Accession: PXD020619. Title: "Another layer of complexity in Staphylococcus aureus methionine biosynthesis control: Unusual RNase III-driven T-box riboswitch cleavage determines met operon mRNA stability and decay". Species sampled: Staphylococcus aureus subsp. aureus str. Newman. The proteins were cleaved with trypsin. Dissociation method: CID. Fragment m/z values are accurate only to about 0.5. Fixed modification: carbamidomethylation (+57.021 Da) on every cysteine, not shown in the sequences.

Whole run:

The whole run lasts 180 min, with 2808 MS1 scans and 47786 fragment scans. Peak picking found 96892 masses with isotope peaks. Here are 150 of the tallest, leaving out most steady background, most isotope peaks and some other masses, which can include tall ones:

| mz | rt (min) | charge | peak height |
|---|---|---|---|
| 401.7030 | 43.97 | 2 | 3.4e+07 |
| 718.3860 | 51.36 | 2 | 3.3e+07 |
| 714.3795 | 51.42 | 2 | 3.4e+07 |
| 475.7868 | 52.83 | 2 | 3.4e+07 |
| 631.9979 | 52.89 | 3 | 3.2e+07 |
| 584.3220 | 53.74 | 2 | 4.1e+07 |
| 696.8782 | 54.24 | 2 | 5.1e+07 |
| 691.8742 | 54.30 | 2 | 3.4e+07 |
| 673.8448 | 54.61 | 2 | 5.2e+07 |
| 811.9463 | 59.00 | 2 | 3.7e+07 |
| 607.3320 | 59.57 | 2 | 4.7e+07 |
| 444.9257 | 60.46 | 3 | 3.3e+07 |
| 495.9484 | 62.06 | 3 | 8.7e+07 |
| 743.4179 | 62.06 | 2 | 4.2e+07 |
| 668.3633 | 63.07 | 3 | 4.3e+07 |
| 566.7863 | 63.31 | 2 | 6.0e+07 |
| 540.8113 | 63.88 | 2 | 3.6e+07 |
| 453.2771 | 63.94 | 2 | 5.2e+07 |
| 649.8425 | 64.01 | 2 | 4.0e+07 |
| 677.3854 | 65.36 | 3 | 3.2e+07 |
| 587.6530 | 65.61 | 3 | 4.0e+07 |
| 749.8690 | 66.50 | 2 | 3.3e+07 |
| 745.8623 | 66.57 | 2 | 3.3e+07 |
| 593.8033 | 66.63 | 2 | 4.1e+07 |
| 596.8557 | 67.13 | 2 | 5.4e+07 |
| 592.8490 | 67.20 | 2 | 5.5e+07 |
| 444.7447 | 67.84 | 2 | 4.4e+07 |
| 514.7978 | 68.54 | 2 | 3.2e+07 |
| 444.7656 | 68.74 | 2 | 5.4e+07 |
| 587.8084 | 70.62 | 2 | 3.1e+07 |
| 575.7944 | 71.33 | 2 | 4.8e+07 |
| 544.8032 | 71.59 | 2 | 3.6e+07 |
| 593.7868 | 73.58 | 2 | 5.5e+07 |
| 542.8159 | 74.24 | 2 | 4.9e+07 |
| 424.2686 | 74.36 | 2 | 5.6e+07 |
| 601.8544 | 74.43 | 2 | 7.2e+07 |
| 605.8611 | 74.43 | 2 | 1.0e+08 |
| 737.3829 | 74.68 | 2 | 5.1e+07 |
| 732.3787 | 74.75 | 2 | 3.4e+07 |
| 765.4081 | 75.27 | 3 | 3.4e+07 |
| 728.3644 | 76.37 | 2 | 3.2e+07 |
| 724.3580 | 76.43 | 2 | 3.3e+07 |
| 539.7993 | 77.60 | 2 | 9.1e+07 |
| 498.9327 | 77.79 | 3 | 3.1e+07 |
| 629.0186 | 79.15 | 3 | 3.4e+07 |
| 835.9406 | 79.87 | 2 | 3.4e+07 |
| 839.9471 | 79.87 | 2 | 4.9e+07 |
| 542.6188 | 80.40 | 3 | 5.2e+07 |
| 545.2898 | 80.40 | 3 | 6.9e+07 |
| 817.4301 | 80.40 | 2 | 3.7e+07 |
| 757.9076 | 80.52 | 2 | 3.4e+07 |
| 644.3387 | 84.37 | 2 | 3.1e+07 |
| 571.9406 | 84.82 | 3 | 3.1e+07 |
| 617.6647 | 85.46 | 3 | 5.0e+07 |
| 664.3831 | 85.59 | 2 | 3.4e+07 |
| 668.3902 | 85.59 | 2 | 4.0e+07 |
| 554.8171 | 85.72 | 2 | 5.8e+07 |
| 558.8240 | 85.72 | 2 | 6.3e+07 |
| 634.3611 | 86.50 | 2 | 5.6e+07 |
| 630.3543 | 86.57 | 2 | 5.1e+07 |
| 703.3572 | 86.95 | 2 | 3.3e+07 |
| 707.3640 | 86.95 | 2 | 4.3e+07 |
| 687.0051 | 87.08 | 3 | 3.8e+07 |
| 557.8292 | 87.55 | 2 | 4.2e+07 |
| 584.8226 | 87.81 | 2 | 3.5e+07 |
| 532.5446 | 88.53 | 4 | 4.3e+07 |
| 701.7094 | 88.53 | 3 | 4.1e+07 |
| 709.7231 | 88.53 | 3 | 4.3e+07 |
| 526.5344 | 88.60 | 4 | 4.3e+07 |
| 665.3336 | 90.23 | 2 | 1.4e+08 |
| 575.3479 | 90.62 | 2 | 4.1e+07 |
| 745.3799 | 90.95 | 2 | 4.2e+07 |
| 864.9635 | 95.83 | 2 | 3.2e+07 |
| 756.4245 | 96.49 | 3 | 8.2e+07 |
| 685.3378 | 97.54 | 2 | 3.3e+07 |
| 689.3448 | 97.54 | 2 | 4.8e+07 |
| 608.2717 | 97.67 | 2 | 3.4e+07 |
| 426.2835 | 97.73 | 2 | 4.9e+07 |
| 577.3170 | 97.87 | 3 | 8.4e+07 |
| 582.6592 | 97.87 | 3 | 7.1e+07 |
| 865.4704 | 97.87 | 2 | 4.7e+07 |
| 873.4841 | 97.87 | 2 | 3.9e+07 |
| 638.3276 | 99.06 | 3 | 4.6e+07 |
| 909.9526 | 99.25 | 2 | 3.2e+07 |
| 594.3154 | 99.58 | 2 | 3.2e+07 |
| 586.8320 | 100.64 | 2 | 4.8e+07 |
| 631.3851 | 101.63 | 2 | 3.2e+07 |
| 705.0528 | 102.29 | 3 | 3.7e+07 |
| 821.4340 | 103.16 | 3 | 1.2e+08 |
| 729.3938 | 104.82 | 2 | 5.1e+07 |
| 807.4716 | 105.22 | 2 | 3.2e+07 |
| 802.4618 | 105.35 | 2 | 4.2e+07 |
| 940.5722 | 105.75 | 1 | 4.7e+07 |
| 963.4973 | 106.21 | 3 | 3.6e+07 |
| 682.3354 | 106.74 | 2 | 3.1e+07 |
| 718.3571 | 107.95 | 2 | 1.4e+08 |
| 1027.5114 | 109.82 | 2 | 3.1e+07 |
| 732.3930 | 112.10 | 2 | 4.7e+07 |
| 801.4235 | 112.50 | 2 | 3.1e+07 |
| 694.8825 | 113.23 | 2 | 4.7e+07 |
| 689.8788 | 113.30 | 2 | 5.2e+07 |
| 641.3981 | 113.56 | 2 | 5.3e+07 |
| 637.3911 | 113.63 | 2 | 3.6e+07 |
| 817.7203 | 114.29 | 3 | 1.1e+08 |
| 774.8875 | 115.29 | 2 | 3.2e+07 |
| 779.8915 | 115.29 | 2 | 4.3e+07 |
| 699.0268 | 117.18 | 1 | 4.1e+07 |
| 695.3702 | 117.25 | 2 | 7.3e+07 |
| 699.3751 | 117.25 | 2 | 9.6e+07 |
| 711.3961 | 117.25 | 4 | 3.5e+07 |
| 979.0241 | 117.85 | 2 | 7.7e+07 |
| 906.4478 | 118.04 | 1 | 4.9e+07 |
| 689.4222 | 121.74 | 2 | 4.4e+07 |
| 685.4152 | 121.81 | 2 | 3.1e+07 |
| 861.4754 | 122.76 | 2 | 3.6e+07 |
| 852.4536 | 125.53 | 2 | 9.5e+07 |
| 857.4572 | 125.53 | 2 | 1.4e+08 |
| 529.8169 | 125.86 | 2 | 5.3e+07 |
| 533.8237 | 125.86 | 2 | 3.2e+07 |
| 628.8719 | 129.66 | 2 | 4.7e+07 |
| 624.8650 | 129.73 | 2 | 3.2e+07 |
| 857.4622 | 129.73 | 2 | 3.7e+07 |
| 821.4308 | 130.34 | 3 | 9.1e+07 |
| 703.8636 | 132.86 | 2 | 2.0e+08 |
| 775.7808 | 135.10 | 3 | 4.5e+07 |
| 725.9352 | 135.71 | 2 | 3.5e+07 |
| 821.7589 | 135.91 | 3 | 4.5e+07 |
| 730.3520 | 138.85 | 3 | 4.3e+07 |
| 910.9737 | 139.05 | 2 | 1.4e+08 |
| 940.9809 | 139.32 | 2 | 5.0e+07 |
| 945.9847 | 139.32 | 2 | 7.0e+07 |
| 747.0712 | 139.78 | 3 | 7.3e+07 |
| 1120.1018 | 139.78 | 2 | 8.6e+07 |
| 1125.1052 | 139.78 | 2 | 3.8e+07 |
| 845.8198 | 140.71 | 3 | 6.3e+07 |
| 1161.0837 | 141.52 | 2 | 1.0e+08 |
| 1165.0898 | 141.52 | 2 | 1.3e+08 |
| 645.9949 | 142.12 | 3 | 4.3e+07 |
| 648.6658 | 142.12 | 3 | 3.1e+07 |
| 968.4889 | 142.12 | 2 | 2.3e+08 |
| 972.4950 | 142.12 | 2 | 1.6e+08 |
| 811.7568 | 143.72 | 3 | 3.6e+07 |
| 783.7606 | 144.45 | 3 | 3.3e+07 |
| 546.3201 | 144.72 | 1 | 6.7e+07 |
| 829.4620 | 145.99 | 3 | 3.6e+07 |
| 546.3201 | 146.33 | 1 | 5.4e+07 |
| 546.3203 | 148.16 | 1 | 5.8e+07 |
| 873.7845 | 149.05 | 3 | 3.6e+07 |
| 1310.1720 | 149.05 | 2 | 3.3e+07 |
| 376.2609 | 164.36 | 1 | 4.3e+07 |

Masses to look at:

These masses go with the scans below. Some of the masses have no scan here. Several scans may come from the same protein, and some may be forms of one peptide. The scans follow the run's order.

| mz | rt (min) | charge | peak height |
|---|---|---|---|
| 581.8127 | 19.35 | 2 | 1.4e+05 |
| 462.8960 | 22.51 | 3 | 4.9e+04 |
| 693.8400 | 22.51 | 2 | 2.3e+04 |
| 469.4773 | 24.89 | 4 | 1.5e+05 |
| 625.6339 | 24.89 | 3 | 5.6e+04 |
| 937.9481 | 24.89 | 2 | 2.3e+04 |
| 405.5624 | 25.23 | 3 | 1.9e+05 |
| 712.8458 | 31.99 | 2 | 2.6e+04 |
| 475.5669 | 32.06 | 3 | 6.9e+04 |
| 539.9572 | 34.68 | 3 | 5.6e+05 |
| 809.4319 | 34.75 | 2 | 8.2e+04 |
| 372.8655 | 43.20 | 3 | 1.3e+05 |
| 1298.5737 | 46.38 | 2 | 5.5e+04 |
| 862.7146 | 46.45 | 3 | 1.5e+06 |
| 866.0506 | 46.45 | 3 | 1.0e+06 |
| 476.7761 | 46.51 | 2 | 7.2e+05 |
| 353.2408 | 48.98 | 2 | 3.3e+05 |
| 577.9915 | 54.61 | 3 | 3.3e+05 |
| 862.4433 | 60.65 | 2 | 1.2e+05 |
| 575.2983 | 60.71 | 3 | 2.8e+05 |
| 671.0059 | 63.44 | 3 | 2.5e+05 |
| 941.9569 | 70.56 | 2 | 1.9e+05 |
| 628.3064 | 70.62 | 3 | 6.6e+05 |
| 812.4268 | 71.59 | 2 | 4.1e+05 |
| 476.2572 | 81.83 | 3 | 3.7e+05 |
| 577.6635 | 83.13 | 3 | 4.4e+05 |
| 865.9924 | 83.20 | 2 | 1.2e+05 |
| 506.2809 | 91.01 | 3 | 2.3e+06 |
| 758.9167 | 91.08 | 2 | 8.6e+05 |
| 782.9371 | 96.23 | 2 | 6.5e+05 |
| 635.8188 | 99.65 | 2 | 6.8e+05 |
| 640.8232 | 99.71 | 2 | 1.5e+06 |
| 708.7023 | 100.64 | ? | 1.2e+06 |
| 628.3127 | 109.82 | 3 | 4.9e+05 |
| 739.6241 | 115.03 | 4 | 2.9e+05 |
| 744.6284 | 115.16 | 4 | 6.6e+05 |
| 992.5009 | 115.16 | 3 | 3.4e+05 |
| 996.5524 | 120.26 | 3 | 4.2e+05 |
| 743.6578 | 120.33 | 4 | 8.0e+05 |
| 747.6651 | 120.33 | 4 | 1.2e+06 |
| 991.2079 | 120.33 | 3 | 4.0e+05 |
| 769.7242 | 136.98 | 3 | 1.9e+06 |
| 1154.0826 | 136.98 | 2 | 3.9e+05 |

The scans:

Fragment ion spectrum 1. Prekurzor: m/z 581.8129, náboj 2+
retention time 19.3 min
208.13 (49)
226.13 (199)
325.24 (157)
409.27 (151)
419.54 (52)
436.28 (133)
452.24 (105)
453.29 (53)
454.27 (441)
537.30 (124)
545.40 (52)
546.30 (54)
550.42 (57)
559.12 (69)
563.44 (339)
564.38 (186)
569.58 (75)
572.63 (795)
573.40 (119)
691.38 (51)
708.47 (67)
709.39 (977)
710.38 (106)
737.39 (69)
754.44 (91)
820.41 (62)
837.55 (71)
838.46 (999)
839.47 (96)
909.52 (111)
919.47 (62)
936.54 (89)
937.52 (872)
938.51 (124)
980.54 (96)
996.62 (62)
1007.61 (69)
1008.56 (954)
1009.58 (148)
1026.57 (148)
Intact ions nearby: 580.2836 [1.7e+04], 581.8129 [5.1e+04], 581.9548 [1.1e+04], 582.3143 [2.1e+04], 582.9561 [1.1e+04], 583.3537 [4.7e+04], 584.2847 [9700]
What it could be:
1) R(+10)IEQGDEVAK(+8): confident
Assigned peaks: 226.13 (y2); 325.24 (y3); 454.27 (y4); 754.44 (y7); 996.62 (y9); 409.27 (b3); 537.30 (b4); 709.39 (b6); 838.46 (b7); 937.52 (b8); 1008.56 (b9); 208.13 (y2-18); 436.28 (y4-18); 737.39 (y7-17); 691.38 (b6-18); 820.41 (b7-18); 919.47 (b8-18); 909.52 (a8); 980.54 (a9); 572.63 (precursor-18(2+)); 710.38 (b6 13C); 839.47 (b7 13C); 938.51 (b8 13C); 1009.58 (b9 13C)

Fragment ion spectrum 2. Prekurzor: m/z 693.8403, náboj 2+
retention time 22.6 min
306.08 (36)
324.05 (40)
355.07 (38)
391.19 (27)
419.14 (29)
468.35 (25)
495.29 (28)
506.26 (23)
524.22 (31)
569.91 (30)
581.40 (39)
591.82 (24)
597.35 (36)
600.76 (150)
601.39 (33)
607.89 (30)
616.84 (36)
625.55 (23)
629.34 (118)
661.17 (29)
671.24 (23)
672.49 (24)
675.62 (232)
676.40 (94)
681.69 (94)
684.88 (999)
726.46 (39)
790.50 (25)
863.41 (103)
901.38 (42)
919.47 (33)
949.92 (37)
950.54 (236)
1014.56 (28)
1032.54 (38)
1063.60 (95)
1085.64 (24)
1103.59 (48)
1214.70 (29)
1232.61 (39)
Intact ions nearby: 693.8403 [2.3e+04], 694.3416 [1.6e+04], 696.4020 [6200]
What it could be:
1) EGHLSHEEIAEK(+8): confident
Assigned peaks: 468.35 (y4); 597.35 (y5); 726.46 (y6); 863.41 (y7); 950.54 (y8); 1063.60 (y9); 600.76 (y10(2+)); 629.34 (y11(2+)); 324.05 (b3); 524.22 (b5); 790.50 (b7); 919.47 (b8); 1032.54 (b9); 1103.59 (b10); 1232.61 (b11); 306.08 (b3-18); 506.26 (b5-18); 901.38 (b8-18); 1014.56 (b9-18); 1085.64 (b10-18); 1214.70 (b11-18); 684.88 (precursor-18(2+))

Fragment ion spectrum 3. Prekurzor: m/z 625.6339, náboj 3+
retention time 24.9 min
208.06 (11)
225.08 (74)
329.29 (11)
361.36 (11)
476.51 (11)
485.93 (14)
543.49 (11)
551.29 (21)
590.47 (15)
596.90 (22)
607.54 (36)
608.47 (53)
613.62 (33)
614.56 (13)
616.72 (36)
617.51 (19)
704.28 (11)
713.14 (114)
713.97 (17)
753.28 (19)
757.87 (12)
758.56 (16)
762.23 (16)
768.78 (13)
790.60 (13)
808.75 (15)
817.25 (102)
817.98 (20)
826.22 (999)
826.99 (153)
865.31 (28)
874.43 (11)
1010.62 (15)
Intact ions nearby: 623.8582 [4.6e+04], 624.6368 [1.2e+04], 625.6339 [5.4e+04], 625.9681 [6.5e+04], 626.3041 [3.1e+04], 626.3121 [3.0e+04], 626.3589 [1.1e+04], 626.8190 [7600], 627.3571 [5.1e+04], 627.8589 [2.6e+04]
What it could be:
1) SHPEPIEDNDKHDTIK: fairly confident
Assigned peaks: 613.62 (y5); 713.14 (y12(2+)); 826.22 (y14(2+)); 551.29 (y14(3+)); 596.90 (y15(3+)); 225.08 (b2); 865.31 (b15(2+)); 817.25 (y14-18(2+)); 614.56 (y5 13C)

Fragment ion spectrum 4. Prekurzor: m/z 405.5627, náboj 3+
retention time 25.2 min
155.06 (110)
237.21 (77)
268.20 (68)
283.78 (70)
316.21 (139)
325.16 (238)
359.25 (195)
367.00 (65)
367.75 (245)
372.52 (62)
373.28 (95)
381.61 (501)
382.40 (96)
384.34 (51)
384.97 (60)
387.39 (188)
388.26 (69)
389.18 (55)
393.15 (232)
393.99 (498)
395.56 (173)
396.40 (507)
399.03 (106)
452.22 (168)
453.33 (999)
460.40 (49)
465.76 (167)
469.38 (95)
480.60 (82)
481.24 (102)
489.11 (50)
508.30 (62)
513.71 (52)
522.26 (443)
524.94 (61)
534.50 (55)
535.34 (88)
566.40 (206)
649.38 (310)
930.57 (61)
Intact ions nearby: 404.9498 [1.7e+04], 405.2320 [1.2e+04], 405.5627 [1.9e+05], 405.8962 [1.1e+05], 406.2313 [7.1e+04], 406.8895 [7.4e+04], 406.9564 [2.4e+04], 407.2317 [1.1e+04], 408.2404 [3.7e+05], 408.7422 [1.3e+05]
What it could be:
1) VHPNSNIGQIK(+8): confident
Assigned peaks: 155.06 (y1); 396.40 (y3); 453.33 (y4); 566.40 (y5); 283.78 (y5(2+)); 384.34 (y7(2+)); 237.21 (b2); 535.34 (b5); 649.38 (b6); 325.16 (b6(2+)); 381.61 (b7(2+)); 930.57 (b9-17); 316.21 (b3-18 or b6-18(2+))

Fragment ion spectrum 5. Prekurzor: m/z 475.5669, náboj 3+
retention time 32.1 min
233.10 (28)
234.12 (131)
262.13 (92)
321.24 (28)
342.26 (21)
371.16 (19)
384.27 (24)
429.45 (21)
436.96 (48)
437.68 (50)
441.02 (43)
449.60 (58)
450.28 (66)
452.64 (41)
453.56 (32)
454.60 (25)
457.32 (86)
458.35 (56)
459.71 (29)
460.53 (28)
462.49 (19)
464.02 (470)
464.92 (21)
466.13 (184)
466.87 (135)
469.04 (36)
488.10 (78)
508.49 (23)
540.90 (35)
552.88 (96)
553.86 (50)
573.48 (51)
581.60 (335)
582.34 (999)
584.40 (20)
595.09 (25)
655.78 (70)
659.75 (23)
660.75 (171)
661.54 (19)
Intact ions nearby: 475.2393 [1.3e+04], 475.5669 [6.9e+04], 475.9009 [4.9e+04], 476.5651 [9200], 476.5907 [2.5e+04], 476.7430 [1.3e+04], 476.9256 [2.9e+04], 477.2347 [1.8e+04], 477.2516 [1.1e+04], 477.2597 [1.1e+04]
What it could be:
1) NFGMAHPEGYR(+10)K(+8): confident
Assigned peaks: 321.24 (y2); 384.27 (y6(2+)); 582.34 (y10(2+)); 262.13 (b2); 450.28 (b4); 552.88 (b10(2+)); 234.12 (a2)

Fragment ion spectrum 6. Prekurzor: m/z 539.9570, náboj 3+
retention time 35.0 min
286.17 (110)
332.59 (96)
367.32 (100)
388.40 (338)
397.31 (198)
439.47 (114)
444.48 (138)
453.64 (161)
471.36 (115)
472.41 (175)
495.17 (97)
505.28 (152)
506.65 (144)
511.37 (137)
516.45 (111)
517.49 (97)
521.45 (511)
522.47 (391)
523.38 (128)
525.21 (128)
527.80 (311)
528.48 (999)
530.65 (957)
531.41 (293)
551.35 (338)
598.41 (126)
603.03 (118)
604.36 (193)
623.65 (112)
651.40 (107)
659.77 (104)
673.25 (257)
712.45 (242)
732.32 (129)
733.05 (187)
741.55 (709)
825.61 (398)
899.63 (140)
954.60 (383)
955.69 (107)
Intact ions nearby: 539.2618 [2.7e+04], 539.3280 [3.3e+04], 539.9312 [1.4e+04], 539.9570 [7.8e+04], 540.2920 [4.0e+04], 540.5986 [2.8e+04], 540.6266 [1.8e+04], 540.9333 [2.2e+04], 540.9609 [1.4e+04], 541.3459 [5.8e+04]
What it could be:
1) K(+8)YNHIELNNEVTK(+8): confident
Assigned peaks: 598.41 (y5); 712.45 (y6); 825.61 (y7); 954.60 (y8); 603.03 (y10(2+)); 741.55 (y12(2+)); 551.35 (b4); 388.40 (b6-18(2+)); 397.31 (b6(2+) or b3-17); 732.32 (b12(2+) or y12-18(2+)); 955.69 (y8 13C)

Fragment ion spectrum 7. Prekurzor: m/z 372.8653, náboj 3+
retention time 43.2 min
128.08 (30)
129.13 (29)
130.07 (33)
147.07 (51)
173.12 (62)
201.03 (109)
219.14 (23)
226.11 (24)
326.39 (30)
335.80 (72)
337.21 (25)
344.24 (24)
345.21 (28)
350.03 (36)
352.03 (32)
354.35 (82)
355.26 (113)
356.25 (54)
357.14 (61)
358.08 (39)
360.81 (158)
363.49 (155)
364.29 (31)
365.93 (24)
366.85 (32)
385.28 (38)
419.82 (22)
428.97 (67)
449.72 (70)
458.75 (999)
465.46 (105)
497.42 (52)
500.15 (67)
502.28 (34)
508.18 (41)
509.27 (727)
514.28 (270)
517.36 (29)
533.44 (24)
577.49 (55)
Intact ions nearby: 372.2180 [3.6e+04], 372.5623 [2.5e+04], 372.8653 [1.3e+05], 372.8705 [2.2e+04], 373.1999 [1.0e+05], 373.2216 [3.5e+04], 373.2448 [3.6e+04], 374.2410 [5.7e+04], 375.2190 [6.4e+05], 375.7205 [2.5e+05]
What it could be:
1) VTFVHSNFR(+10): fairly confident
Assigned peaks: 458.75 (y7(2+)); 509.27 (y8(2+)); 201.03 (b2); 173.12 (a2)

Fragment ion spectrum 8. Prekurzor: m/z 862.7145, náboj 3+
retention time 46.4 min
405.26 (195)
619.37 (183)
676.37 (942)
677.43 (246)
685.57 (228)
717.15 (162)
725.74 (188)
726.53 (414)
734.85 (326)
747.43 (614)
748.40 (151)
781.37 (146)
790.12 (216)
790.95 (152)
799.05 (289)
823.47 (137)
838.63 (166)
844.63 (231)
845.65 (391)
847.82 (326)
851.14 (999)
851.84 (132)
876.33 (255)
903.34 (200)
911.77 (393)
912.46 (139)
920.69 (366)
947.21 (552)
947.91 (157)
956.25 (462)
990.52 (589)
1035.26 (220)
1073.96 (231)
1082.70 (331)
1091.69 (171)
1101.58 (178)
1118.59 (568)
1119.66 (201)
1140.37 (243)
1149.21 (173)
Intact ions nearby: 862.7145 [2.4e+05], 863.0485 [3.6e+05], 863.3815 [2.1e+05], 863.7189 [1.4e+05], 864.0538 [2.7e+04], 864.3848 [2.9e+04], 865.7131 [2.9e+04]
What it could be:
1) QVHNESQTSEDNVQNEAGTIDDR: confident
Assigned peaks: 405.26 (y3); 619.37 (y5); 676.37 (y6); 747.43 (y7); 876.33 (y8); 990.52 (y9); 1118.59 (y10); 823.47 (b7); 685.57 (b12(2+)); 734.85 (b13(2+)); 799.05 (b14(2+)); 920.69 (b16(2+)); 956.25 (b17(2+)); 1035.26 (b19(2+)); 1091.69 (b20(2+)); 1149.21 (b21(2+)); 1101.58 (y10-17); 790.12 (b14-18(2+)); 1082.70 (b20-18(2+)); 677.43 (y6 13C); 748.40 (y7 13C); 1119.66 (y10 13C)

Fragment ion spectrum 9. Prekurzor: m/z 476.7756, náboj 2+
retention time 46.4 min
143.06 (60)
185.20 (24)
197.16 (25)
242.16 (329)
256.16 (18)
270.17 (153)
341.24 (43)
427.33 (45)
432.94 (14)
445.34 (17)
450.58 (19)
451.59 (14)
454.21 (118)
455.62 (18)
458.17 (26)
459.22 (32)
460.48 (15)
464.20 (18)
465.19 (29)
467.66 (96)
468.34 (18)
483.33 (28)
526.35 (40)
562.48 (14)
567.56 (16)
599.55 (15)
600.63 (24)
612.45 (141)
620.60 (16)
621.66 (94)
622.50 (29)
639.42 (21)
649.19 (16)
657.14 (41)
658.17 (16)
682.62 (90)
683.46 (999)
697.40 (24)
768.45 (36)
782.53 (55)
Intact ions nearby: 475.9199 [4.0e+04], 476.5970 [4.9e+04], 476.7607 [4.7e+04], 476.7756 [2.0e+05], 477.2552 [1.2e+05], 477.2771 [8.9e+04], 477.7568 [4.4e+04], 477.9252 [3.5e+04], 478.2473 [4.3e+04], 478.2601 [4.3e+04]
What it could be: unknown

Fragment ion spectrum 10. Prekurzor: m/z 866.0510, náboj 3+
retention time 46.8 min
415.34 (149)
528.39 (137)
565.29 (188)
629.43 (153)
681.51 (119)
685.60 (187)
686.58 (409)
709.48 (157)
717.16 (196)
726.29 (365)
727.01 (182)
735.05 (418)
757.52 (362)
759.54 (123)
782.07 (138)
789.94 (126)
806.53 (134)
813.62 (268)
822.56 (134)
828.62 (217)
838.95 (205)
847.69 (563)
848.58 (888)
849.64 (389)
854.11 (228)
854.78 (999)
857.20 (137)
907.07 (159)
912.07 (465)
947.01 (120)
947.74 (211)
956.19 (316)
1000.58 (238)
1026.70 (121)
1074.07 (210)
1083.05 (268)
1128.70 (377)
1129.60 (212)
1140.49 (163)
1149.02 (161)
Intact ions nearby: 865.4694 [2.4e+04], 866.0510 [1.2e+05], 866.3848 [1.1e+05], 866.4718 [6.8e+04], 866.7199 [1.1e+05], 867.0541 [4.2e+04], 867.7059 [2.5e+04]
Relative to scan 8, this peptide measures about 10.01 Da heavier. Recurring here: scan 8's b12(2+), b13(2+), b17(2+) and b21(2+). Moved by the same mass: that scan's y3 to 415.34, y5 to 629.43, y6 to 686.58, y7 to 757.52, y9 to 1000.58.
What it could be:
1) QVHNESQTSEDNVQNEAGTIDDR(+10): fairly confident
Assigned peaks: 415.34 (y3); 528.39 (y4); 629.43 (y5); 686.58 (y6); 757.52 (y7); 1000.58 (y9); 1128.70 (y10); 685.60 (b12(2+)); 735.05 (b13(2+)); 956.19 (b17(2+)); 1149.02 (b21(2+)); 806.53 (b7-17); 789.94 (b14-18(2+)); 947.01 (b17-18(2+)); 1129.60 (y10 13C)

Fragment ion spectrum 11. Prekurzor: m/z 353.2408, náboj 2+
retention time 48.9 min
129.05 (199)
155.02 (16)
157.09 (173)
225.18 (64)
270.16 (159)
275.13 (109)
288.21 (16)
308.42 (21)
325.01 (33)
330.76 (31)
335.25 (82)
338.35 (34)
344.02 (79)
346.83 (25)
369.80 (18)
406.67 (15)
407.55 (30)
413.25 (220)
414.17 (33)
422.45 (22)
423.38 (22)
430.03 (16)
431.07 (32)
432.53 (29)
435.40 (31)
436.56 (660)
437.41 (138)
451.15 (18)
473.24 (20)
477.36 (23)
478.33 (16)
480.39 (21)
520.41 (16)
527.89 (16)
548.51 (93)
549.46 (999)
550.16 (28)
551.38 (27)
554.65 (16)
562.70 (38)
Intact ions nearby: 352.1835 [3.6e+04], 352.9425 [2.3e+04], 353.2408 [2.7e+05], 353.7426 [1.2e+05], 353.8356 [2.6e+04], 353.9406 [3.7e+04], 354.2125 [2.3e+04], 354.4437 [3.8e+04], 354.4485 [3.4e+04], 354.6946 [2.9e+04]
What it could be:
1) GVLPIAK(+8): confident
Assigned peaks: 436.56 (y4); 549.46 (y5); 275.13 (y5(2+)); 157.09 (b2); 270.16 (b3); 480.39 (b5); 551.38 (b6); 129.05 (a2); 437.41 (y4 13C)

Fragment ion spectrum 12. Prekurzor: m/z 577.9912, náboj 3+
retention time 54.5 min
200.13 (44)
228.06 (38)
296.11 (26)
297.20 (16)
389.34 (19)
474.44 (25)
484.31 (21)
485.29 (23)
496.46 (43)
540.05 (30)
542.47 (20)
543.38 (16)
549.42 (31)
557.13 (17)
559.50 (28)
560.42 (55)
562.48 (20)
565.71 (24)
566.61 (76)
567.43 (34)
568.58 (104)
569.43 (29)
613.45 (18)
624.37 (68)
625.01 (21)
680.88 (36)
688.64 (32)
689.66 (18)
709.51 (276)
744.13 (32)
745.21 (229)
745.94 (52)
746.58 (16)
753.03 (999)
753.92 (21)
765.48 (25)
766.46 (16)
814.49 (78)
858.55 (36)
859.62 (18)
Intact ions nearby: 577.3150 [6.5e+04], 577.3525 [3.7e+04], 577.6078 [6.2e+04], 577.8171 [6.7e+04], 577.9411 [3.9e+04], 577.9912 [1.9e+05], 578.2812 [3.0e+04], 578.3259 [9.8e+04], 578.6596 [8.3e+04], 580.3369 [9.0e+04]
What it could be:
1) NLSGINGEIRPGIVHR: fairly confident
Assigned peaks: 474.44 (y8(2+)); 624.37 (y11(2+)); 680.88 (y12(2+)); 709.51 (y13(2+)); 753.03 (y14(2+)); 228.06 (b2); 485.29 (b5); 200.13 (a2)

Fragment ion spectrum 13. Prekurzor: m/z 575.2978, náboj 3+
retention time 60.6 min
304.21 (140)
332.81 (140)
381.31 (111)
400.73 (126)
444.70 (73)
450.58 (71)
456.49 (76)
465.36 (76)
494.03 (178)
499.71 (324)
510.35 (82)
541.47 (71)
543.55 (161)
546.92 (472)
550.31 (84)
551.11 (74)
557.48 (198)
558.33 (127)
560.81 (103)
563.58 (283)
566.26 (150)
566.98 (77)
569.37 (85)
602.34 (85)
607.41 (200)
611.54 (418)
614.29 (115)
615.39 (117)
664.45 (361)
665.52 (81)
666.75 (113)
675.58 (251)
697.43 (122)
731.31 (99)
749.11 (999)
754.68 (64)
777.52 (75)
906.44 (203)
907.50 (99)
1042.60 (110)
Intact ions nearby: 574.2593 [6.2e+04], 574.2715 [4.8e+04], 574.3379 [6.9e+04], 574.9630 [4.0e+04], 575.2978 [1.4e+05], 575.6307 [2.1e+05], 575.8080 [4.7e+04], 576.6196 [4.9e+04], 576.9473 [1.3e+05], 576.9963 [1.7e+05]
What it could be:
1) QVFQEYEK(+8)GPEVPR(+10): confident
Assigned peaks: 381.31 (y3); 510.35 (y4); 607.41 (y5); 304.21 (y5(2+)); 664.45 (y6); 332.81 (y6(2+)); 400.73 (y7(2+)); 465.36 (y8(2+)); 546.92 (y9(2+)); 611.54 (y10(2+)); 675.58 (y11(2+)); 450.58 (y11(3+)); 749.11 (y12(2+)); 499.71 (y12(3+)); 456.49 (y8-18(2+)); 614.29 (b5-18); 615.39 (b5-17); 777.52 (b6-18); 906.44 (b7-18); 1042.60 (b8-18); 550.31 (b9-18(2+)); 569.37 (precursor-18(3+)); 665.52 (y6 13C); 907.50 (b7-18 13C)

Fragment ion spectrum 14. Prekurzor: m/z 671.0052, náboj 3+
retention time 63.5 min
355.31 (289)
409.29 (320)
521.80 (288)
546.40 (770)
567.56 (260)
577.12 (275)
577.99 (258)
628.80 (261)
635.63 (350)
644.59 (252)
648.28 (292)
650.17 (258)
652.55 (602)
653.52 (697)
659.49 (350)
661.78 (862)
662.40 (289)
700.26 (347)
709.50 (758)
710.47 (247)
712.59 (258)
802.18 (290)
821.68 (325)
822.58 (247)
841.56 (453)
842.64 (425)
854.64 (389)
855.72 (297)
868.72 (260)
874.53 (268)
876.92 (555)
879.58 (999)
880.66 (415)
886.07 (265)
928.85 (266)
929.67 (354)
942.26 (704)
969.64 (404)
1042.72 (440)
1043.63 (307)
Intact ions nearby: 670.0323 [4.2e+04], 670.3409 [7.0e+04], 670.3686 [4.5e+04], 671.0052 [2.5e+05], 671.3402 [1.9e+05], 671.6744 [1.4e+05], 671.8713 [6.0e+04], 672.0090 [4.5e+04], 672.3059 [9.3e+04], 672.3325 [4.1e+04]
What it could be:
1) KLQQDVEQYGLYHAYR: confident
Assigned peaks: 409.29 (y3); 546.40 (y4); 709.50 (y5); 355.31 (y5(2+)); 822.58 (y6); 879.58 (y7); 1042.72 (y8); 521.80 (y8(2+)); 700.26 (y11(2+)); 821.68 (y13(2+)); 942.26 (y15(2+)); 628.80 (y15(3+)); 712.59 (b6); 841.56 (b7); 969.64 (b8); 802.18 (b13(2+)); 710.47 (y5 13C); 880.66 (y7 13C); 1043.63 (y8 13C)

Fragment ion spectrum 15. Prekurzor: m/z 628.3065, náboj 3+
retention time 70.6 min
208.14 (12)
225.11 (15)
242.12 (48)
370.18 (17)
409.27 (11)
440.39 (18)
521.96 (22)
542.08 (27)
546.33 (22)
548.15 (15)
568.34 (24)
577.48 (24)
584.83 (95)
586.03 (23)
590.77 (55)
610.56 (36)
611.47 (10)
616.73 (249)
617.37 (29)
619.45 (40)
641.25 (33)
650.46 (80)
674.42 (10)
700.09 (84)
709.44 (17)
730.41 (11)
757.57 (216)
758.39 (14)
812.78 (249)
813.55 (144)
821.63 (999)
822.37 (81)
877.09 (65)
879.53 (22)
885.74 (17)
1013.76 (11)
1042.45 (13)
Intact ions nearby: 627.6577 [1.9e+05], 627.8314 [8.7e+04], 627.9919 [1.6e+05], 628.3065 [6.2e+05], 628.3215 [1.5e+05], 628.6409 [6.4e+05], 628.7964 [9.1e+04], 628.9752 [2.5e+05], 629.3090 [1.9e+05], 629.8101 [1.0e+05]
Against scan 14, the neutral mass is about 128.10 Da lighter. The peaks in common include scan 14's y4, y6, y7, y8(2+), y11(2+) and y13(2+).
What it could be:
1) LQQDVEQYGLYHAYR: confident
Assigned peaks: 546.33 (y4); 822.37 (y6); 879.53 (y7); 521.96 (y8(2+)); 650.46 (y10(2+)); 700.09 (y11(2+)); 757.57 (y12(2+)); 821.63 (y13(2+)); 590.77 (y14(3+)); 242.12 (b2); 641.25 (y10-18(2+)); 584.83 (y14-18(3+)); 812.78 (y13-18(2+) or y13-17(2+))

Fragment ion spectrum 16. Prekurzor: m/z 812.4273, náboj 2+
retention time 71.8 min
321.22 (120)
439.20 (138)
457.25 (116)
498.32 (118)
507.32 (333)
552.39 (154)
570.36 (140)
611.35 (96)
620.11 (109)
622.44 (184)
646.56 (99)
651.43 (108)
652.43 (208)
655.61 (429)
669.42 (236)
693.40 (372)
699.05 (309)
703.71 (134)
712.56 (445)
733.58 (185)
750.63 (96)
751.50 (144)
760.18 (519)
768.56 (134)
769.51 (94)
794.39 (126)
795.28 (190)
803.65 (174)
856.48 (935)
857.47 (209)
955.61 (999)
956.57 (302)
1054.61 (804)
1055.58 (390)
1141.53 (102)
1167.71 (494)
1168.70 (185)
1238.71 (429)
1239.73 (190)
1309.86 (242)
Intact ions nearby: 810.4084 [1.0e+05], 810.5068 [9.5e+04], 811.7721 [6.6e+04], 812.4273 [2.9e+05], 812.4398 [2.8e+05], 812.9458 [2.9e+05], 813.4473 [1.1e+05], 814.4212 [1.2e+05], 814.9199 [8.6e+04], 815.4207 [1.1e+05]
What it could be:
1) SINPADTSQVIANASK(+8): tentative
Assigned peaks: 498.32 (y5); 611.35 (y6); 1141.53 (y11); 1309.86 (y13); 655.61 (y13(2+)); 712.56 (y14(2+)); 699.05 (b7); 646.56 (y13-18(2+)); 570.36 (a6); 803.65 (precursor-18(2+))

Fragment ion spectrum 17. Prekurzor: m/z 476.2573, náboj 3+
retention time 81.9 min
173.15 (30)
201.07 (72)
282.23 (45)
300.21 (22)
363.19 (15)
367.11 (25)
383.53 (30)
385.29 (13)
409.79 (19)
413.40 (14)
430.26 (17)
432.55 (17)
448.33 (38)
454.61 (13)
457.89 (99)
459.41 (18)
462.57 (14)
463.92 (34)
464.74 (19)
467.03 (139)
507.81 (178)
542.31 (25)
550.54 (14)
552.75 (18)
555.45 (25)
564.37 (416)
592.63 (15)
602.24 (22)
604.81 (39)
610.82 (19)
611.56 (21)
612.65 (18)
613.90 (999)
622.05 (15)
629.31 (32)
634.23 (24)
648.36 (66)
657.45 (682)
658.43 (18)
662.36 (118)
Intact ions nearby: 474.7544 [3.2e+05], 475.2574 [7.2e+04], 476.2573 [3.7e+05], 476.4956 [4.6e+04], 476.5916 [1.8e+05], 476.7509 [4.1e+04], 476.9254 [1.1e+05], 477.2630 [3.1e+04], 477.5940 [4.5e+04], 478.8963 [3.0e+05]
What it could be:
1) ISVITFHSLEDR(+10): confident
Assigned peaks: 542.31 (y4); 629.31 (y5); 507.81 (y8(2+)); 613.90 (y10(2+)); 657.45 (y11(2+)); 201.07 (b2); 448.33 (y7-18(2+)); 604.81 (y10-18(2+)); 648.36 (y11-18(2+)); 173.15 (a2); 564.37 (y9(2+) or b10(2+))

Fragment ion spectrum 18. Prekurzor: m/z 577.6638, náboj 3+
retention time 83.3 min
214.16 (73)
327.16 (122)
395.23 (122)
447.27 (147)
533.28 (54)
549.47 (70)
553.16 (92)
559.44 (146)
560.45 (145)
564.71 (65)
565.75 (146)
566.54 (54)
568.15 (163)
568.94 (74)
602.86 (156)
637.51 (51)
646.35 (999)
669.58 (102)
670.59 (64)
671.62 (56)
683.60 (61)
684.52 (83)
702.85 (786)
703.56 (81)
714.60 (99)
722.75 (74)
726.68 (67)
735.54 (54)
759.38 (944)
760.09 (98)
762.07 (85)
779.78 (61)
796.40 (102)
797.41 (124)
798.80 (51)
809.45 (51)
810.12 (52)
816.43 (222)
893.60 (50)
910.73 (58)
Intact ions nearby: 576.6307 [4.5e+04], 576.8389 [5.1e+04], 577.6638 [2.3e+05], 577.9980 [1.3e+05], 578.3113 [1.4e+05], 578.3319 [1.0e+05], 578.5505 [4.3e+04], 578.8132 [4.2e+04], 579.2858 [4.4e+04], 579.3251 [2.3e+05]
What it could be:
1) VNLLSAQEEIELAK(+8)R(+10): fairly confident
Assigned peaks: 602.86 (y10(2+)); 646.35 (y11(2+)); 702.85 (y12(2+)); 759.38 (y13(2+)); 816.43 (y14(2+)); 214.16 (b2); 327.16 (b3); 549.47 (b10(2+)); 637.51 (y11-18(2+))

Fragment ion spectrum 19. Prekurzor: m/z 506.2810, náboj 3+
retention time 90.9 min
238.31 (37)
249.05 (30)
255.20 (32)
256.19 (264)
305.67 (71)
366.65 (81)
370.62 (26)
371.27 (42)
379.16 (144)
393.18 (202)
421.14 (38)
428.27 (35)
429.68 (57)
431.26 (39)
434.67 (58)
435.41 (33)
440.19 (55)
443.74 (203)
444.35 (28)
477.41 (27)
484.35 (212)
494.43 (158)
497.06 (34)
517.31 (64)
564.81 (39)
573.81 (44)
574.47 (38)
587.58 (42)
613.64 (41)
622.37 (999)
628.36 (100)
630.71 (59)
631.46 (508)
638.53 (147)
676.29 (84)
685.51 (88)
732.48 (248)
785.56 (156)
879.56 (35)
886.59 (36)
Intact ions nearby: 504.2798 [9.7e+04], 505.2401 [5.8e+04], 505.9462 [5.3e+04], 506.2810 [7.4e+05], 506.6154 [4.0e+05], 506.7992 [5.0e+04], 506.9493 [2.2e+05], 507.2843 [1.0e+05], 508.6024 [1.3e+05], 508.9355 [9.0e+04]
What it could be:
1) FNR(+10)PIFTFIDTK(+8): confident
Assigned peaks: 256.19 (y2); 371.27 (y3); 484.35 (y4); 631.46 (y5); 732.48 (y6); 366.65 (y6(2+)); 879.56 (y7); 497.06 (y8(2+)); 628.36 (y10(2+)); 685.51 (y11(2+)); 428.27 (b3); 638.53 (b5); 785.56 (b6); 393.18 (b6(2+)); 886.59 (b7); 443.74 (b7(2+)); 517.31 (b8(2+)); 573.81 (b9(2+)); 238.31 (y2-18); 622.37 (b10-18(2+))

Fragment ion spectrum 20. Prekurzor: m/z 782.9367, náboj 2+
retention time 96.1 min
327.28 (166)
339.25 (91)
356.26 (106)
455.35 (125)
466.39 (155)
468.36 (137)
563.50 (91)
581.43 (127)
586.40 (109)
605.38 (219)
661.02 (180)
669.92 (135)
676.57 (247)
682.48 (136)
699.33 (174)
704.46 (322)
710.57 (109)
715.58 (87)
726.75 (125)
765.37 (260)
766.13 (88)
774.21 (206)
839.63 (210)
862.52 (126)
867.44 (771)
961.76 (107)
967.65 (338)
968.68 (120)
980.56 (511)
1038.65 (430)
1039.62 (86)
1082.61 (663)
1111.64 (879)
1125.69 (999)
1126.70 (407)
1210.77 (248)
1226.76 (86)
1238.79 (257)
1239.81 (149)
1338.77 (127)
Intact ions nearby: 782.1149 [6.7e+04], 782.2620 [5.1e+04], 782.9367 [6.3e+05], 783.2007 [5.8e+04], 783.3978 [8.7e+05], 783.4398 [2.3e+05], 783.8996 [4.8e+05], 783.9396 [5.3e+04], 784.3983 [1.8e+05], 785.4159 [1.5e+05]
What it could be:
1) VNLLSAQEEIELAK(+8): confident
Assigned peaks: 339.25 (y3); 468.36 (y4); 710.57 (y6); 839.63 (y7); 967.65 (y8); 1038.65 (y9); 1125.69 (y10); 1238.79 (y11); 676.57 (y12(2+)); 327.28 (b3); 1226.76 (b11); 563.50 (y5-18 or y10(2+)); 581.43 (y5 or b6-17); 774.21 (precursor-18(2+)); 968.68 (y8 13C); 1039.62 (y9 13C); 1126.70 (y10 13C); 1239.81 (y11 13C)

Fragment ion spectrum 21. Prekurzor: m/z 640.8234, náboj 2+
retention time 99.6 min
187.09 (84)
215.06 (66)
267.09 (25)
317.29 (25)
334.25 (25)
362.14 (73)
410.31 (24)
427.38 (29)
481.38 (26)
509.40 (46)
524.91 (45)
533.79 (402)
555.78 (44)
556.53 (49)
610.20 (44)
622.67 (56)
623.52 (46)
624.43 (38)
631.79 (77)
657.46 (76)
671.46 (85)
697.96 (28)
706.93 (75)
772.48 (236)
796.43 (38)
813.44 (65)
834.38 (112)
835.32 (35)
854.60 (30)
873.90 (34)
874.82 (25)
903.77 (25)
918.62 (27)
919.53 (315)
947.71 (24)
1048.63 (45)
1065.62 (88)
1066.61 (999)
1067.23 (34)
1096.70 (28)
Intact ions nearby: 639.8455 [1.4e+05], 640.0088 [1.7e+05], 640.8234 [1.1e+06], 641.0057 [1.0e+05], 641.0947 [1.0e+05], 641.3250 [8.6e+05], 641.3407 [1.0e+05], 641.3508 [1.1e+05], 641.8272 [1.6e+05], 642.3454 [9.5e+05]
What it could be:
1) TIFFDTEIER(+10): confident
Assigned peaks: 427.38 (y3); 556.53 (y4); 657.46 (y5); 772.48 (y6); 919.53 (y7); 1066.61 (y8); 533.79 (y8(2+)); 509.40 (b4); 624.43 (b5); 854.60 (b7); 1096.70 (b9); 410.31 (y3-17); 1048.63 (y8-18); 187.09 (a2); 334.25 (a3); 481.38 (a4)

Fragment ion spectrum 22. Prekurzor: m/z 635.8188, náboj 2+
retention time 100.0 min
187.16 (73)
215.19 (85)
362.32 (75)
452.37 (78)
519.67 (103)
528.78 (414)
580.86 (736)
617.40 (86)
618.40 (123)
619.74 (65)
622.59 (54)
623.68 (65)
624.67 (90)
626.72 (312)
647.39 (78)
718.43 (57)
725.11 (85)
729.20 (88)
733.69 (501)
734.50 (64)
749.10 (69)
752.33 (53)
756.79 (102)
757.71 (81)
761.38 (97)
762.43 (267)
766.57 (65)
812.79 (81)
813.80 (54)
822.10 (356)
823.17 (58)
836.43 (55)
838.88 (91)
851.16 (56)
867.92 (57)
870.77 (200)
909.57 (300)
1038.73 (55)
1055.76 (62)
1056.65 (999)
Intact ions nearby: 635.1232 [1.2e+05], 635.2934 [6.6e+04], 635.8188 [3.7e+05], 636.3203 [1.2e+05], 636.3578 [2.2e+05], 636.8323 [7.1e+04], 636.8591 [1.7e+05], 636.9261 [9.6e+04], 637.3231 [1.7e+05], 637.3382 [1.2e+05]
Compared with scan 21, the neutral mass is about 10.01 Da lighter. Moved by the same mass, divided by the ion's charge: scan 21's y5 to 647.39, y6 to 762.43, y7 to 909.57, y8 to 1056.65, y8(2+) to 528.78.
What it could be:
1) TIFFDTEIER: confident
Assigned peaks: 647.39 (y5); 762.43 (y6); 909.57 (y7); 1056.65 (y8); 528.78 (y8(2+)); 215.19 (b2); 362.32 (b3); 836.43 (b7-18); 187.16 (a2); 626.72 (precursor-18(2+))

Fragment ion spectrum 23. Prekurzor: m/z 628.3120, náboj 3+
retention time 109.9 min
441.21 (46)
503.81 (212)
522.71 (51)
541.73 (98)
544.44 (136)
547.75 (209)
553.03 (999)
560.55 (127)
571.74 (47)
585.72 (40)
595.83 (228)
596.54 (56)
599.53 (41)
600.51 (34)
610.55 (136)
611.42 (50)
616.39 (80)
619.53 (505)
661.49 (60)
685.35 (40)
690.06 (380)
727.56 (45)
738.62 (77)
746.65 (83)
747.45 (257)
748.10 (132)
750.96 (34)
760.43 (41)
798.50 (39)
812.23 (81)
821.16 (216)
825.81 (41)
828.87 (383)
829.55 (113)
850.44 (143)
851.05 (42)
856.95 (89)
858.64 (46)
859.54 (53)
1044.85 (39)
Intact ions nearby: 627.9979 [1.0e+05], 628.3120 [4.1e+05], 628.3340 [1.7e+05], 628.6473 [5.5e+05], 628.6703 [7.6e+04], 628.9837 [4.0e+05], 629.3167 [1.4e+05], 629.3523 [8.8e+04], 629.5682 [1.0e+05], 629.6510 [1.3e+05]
What it could be:
1) ELFDGMAIPTSEDWK(+8)K(+8): fairly confident
Assigned peaks: 503.81 (y8(2+)); 560.55 (y9(2+)); 595.83 (y10(2+)); 661.49 (y11(2+)); 690.06 (y12(2+)); 747.45 (y13(2+)); 821.16 (y14(2+)); 547.75 (y14(3+))

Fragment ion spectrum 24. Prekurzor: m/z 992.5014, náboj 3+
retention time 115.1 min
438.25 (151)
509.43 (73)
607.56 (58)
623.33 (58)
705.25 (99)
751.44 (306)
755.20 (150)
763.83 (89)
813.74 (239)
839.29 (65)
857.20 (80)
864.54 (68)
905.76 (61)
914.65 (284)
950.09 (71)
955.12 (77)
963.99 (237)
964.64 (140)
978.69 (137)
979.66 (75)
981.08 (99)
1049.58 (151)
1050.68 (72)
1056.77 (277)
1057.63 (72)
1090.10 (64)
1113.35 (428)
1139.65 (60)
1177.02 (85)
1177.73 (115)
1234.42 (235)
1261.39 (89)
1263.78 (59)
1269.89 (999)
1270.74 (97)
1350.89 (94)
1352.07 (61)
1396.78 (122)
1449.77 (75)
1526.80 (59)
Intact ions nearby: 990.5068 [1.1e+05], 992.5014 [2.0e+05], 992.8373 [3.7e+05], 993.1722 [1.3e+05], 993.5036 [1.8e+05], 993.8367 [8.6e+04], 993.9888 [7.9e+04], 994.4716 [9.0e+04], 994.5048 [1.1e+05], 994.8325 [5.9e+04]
What it could be:
1) FR(+10)DSVHSGMDALTVVSDVANIQNAPGVR(+10): fairly confident
Assigned peaks: 438.25 (y4); 509.43 (y5); 623.33 (y6); 751.44 (y7); 864.54 (y8); 978.69 (y9); 1049.58 (y10); 1263.78 (y12); 1350.89 (y13); 1449.77 (y14); 839.29 (b7); 607.56 (b11(2+)); 1526.80 (b14); 763.83 (b14(2+)); 813.74 (b15(2+)); 857.20 (b16(2+)); 914.65 (b17(2+)); 963.99 (b18(2+)); 1056.77 (b20(2+)); 1113.35 (b21(2+)); 1177.02 (b22(2+)); 1234.42 (b23(2+)); 1269.89 (b24(2+)); 955.12 (b18-18(2+)); 755.20 (b14-18(2+) or b14-17(2+)); 979.66 (y9 13C); 1050.68 (y10 13C); 1352.07 (y13 13C)

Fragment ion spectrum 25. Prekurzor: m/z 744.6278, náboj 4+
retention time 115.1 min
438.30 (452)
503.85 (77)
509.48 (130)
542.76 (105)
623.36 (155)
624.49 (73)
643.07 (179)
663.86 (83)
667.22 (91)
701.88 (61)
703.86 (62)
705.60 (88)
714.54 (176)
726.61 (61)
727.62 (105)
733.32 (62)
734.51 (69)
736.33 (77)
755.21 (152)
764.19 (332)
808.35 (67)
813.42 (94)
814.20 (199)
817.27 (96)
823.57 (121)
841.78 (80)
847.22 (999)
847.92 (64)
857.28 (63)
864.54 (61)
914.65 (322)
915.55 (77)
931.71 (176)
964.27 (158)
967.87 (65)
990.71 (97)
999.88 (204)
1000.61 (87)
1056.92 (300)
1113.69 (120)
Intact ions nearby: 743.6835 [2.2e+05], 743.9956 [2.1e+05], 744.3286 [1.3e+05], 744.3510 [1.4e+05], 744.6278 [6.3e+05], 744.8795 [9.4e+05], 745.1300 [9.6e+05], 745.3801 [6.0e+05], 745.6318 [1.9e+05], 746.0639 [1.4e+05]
Same neutral mass as scan 24, at another charge and at about the same time. Shared peaks include that scan's b16(2+), b17(2+), b18(2+), b20(2+), y4, y5, y6 and y8.
What it could be:
1) FR(+10)DSVHSGMDALTVVSDVANIQNAPGVR(+10): fairly confident
Assigned peaks: 438.30 (y4); 509.48 (y5); 623.36 (y6); 864.54 (y8); 663.86 (b12(2+)); 714.54 (b13(2+)); 764.19 (b14(2+)); 813.42 (b15(2+)); 542.76 (b15(3+)); 857.28 (b16(2+)); 914.65 (b17(2+)); 964.27 (b18(2+)); 643.07 (b18(3+)); 999.88 (b19(2+)); 1056.92 (b20(2+)); 847.22 (b24(3+)); 847.92 (b16-18(2+)); 990.71 (b19-18(2+)); 624.49 (y6 13C)

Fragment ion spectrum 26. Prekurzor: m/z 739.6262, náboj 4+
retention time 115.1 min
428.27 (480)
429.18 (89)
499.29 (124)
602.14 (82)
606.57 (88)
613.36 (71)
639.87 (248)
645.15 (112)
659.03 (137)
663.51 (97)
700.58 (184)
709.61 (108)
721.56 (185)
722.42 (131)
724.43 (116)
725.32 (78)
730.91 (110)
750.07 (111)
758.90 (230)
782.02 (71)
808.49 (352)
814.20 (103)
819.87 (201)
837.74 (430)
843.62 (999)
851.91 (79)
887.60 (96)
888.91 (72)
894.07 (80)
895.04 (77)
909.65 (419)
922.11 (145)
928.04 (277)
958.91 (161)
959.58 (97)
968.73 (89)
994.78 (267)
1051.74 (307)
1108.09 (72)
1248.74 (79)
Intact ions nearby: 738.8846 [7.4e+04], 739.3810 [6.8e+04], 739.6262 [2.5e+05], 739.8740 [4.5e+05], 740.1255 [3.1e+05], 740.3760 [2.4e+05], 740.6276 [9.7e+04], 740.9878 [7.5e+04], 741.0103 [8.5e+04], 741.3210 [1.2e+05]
What it could be:
1) FRDSVHSGMDALTVVSDVANIQNAPGVR: confident
Assigned peaks: 428.27 (y4); 499.29 (y5); 613.36 (y6); 968.73 (y9); 602.14 (b11(2+)); 659.03 (b12(2+)); 709.61 (b13(2+)); 758.90 (b14(2+)); 808.49 (b15(2+)); 851.91 (b16(2+)); 909.65 (b17(2+)); 958.91 (b18(2+)); 639.87 (b18(3+)); 994.78 (b19(2+)); 663.51 (b19(3+)); 1051.74 (b20(2+)); 782.02 (b22(3+)); 928.04 (b27(3+)); 750.07 (b14-18(2+)); 724.43 (b6-18 or y7-17); 429.18 (y4 13C)

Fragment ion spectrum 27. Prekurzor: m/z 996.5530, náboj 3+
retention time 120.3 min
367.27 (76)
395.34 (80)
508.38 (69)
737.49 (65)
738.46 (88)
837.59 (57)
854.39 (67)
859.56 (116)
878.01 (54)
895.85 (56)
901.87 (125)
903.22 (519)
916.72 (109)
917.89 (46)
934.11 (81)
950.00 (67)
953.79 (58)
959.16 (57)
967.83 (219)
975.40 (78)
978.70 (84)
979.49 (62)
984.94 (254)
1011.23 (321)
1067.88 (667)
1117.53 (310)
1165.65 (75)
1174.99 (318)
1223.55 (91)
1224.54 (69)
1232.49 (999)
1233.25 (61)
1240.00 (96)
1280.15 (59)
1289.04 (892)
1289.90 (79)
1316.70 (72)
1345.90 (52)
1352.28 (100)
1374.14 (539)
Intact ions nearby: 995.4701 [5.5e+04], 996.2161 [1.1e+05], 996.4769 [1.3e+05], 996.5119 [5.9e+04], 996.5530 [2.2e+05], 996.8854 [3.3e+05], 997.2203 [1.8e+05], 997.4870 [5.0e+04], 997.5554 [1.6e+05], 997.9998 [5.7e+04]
What it could be:
1) QLGIIDDVISEPLGGAHK(+8)DIEQQALAIK(+8): fairly confident
Assigned peaks: 903.22 (y17(2+)); 967.83 (y18(2+)); 1011.23 (y19(2+)); 1067.88 (y20(2+)); 1117.53 (y21(2+)); 1174.99 (y22(2+)); 1232.49 (y23(2+)); 1289.04 (y24(2+)); 859.56 (y24(3+)); 1374.14 (y26(2+)); 854.39 (b8); 395.34 (b4-17); 508.38 (b5-17); 738.46 (b7-17); 901.87 (b26-18(3+) or b26-17(3+)); 1223.55 (y23-18(2+) or y23-17(2+))

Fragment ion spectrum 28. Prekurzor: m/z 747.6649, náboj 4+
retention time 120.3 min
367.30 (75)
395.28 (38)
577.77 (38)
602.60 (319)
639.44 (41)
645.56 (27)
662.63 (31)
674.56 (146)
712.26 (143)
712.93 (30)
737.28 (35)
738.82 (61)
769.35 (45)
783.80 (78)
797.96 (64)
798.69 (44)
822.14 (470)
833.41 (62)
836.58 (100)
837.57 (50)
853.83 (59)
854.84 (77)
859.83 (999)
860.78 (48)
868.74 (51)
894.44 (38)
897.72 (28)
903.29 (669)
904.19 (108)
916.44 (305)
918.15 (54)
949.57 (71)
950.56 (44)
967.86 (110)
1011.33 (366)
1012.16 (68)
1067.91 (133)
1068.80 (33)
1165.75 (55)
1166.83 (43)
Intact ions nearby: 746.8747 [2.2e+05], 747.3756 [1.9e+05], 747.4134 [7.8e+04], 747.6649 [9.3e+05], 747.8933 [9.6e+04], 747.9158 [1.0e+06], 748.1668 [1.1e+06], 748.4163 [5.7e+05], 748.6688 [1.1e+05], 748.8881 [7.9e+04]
The same neutral mass as scan 27, in a different charge state and at about the same time. Recurring here: that scan's y17(2+), y18(2+), y19(2+), y20(2+) and y24(3+).
What it could be:
1) QLGIIDDVISEPLGGAHK(+8)DIEQQALAIK(+8): fairly confident
Assigned peaks: 769.35 (y14(2+)); 797.96 (y15(2+)); 903.29 (y17(2+)); 602.60 (y17(3+)); 967.86 (y18(2+)); 1011.33 (y19(2+)); 674.56 (y19(3+)); 1067.91 (y20(2+)); 712.26 (y20(3+)); 822.14 (y23(3+)); 859.83 (y24(3+)); 916.44 (y26(3+)); 395.28 (b4-17); 836.58 (b8-18); 949.57 (b9-18); 837.57 (b8-18 13C)

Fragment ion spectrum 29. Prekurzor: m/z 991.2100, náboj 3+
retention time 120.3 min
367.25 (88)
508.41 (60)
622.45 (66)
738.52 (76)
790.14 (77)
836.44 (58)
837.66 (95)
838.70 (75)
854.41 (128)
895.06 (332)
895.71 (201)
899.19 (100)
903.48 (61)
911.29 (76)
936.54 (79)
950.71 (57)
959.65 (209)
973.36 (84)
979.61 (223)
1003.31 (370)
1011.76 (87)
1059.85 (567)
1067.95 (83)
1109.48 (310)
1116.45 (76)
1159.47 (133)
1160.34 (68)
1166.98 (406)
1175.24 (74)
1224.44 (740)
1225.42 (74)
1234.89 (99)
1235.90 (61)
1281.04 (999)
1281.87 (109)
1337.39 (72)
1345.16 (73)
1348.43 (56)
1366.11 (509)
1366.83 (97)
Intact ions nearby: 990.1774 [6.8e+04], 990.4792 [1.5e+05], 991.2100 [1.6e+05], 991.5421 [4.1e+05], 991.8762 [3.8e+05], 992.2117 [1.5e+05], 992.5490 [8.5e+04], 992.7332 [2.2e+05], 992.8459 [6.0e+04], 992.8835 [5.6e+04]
Relative to scan 28, this peptide measures about 16.02 Da lighter. Shifted by that mass, divided by the ion's charge: that scan's y17(2+) to 895.06, y18(2+) to 959.65, y19(2+) to 1003.31, y20(2+) to 1059.85.
What it could be:
1) QLGIIDDVISEPLGGAHKDIEQQALAIK: fairly confident
Assigned peaks: 895.06 (y17(2+)); 959.65 (y18(2+)); 1003.31 (y19(2+)); 1059.85 (y20(2+)); 1109.48 (y21(2+)); 1166.98 (y22(2+)); 1224.44 (y23(2+)); 1281.04 (y24(2+)); 1337.39 (y25(2+)); 1366.11 (y26(2+)); 854.41 (b8); 508.41 (b5-17); 622.45 (b6-18); 738.52 (b7-17); 836.44 (b8-18)

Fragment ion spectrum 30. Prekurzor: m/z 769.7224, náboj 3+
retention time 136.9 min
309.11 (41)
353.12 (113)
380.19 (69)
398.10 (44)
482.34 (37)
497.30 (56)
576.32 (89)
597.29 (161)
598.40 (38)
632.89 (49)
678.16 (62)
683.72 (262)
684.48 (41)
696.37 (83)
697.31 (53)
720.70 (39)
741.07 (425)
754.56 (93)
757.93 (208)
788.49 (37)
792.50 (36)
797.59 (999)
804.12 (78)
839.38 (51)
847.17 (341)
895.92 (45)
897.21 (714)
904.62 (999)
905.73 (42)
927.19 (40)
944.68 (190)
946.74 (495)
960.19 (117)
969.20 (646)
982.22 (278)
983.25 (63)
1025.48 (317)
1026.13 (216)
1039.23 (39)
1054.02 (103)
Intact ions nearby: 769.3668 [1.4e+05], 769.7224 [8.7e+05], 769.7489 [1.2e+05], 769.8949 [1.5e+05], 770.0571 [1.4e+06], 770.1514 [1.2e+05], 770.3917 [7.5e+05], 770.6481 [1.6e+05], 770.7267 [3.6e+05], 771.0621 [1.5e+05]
What it could be:
1) EQLEDVLDTLTDR(+10)EENVLR(+10): confident
Assigned peaks: 576.32 (y9(2+)); 632.89 (y10(2+)); 683.72 (y11(2+)); 741.07 (y12(2+)); 797.59 (y13(2+)); 847.17 (y14(2+)); 904.62 (y15(2+)); 969.20 (y16(2+)); 1025.48 (y17(2+)); 380.19 (y3-17); 788.49 (y13-18(2+)); 960.19 (y16-18(2+)); 353.12 (b3-18); 482.34 (b4-18); 597.29 (b5-18); 696.37 (b6-18); 598.40 (b5-18 13C)

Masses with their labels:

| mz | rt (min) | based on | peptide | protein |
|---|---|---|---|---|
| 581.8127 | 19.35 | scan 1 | R(+10)IEQGDEVAK(+8) | sigA |
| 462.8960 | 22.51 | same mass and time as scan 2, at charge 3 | EGHLSHEEIAEK(+8) | sigA |
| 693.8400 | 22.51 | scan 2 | EGHLSHEEIAEK(+8) | sigA |
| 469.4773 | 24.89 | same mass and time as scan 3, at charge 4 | SHPEPIEDNDKHDTIK | ebpS |
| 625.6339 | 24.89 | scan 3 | SHPEPIEDNDKHDTIK | ebpS |
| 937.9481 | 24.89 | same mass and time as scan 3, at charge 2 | SHPEPIEDNDKHDTIK | ebpS |
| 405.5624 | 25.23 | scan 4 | VHPNSNIGQIK(+8) | nrdE |
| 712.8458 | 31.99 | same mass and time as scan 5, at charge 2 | NFGMAHPEGYR(+10)K(+8) | accA |
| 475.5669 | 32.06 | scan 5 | NFGMAHPEGYR(+10)K(+8) | accA |
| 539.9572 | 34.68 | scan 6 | K(+8)YNHIELNNEVTK(+8) | nrdE |
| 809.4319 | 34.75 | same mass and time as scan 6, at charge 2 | K(+8)YNHIELNNEVTK(+8) | nrdE |
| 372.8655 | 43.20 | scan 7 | VTFVHSNFR(+10) | rsmH |
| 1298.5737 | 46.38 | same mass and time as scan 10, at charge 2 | QVHNESQTSEDNVQNEAGTIDDR(+10) | ebpS |
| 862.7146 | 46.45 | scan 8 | QVHNESQTSEDNVQNEAGTIDDR | ebpS |
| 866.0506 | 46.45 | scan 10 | QVHNESQTSEDNVQNEAGTIDDR(+10) | ebpS |
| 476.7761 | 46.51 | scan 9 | no label | - |
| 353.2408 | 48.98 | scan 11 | GVLPIAK(+8) | nrdE |
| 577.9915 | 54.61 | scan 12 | NLSGINGEIRPGIVHR | Pseudouridine synthase (A0A0H3K874) |
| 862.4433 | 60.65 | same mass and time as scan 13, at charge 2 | QVFQEYEK(+8)GPEVPR(+10) | rsmH |
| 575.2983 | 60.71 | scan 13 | QVFQEYEK(+8)GPEVPR(+10) | rsmH |
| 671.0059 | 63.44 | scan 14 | KLQQDVEQYGLYHAYR | nrdE |
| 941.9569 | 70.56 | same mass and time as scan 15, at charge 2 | LQQDVEQYGLYHAYR | nrdE |
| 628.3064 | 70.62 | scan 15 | LQQDVEQYGLYHAYR | nrdE |
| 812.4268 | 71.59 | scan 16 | SINPADTSQVIANASK(+8) (uncertain) | rocA, if the peptide is right |
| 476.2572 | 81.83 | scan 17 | ISVITFHSLEDR(+10) | rsmH |
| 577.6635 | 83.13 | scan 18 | VNLLSAQEEIELAK(+8)R(+10) | sigA |
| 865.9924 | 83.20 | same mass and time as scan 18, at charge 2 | VNLLSAQEEIELAK(+8)R(+10) | sigA |
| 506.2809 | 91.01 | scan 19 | FNR(+10)PIFTFIDTK(+8) | accA |
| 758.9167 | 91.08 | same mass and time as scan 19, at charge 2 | FNR(+10)PIFTFIDTK(+8) | accA |
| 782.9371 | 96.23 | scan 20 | VNLLSAQEEIELAK(+8) | sigA |
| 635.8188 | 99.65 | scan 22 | TIFFDTEIER | nrdE |
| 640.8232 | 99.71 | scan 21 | TIFFDTEIER(+10) | nrdE |
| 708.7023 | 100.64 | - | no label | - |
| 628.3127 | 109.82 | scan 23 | ELFDGMAIPTSEDWK(+8)K(+8) | nrdE |
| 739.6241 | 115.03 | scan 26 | FRDSVHSGMDALTVVSDVANIQNAPGVR | nrdE |
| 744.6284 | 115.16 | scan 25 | FR(+10)DSVHSGMDALTVVSDVANIQNAPGVR(+10) | nrdE |
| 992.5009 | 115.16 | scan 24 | FR(+10)DSVHSGMDALTVVSDVANIQNAPGVR(+10) | nrdE |
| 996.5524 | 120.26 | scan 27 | QLGIIDDVISEPLGGAHK(+8)DIEQQALAIK(+8) | accA |
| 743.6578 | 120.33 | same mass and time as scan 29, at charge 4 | QLGIIDDVISEPLGGAHKDIEQQALAIK | accA |
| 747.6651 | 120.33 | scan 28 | QLGIIDDVISEPLGGAHK(+8)DIEQQALAIK(+8) | accA |
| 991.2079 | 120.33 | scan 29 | QLGIIDDVISEPLGGAHKDIEQQALAIK | accA |
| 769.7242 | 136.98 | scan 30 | EQLEDVLDTLTDR(+10)EENVLR(+10) | sigA |
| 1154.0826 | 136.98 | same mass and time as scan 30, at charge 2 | EQLEDVLDTLTDR(+10)EENVLR(+10) | sigA |

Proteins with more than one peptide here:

- Scans 1, 2, 18, 20 and 30: 5 peptides of RNA polymerase sigma factor SigA (sigA, P0A0I8). These scans cover residues 33-44, 109-132 and 298-316 of its 368 residues.
- Scans 3, 8 and 10: 2 peptides of Elastin-binding protein EbpS (ebpS, A6QH29). These scans cover residues 69-91 and 128-143 of its 486 residues.
- Scans 4, 6, 11, 14, 15, 21, 22, 23, 24, 25 and 26: 8 peptides of Ribonucleoside-diphosphate reductase (nrdE, A0A0H3KF30). These scans cover residues 25-37, 64-73, 240-246, 385-395, 443-470 and 563-593 of its 718 residues.
- Scans 5, 19, 27, 28 and 29: 3 peptides of Acetyl-coenzyme A carboxylase carboxyl transferase subunit alpha (accA, A6QHN4). These scans cover residues 124-135, 146-157 and 253-280 of its 314 residues.
- Scans 7, 13 and 17: 3 peptides of Ribosomal RNA small subunit methyltransferase H (rsmH, A6QG79). These scans cover residues 72-80, 237-248 and 252-265 of its 311 residues.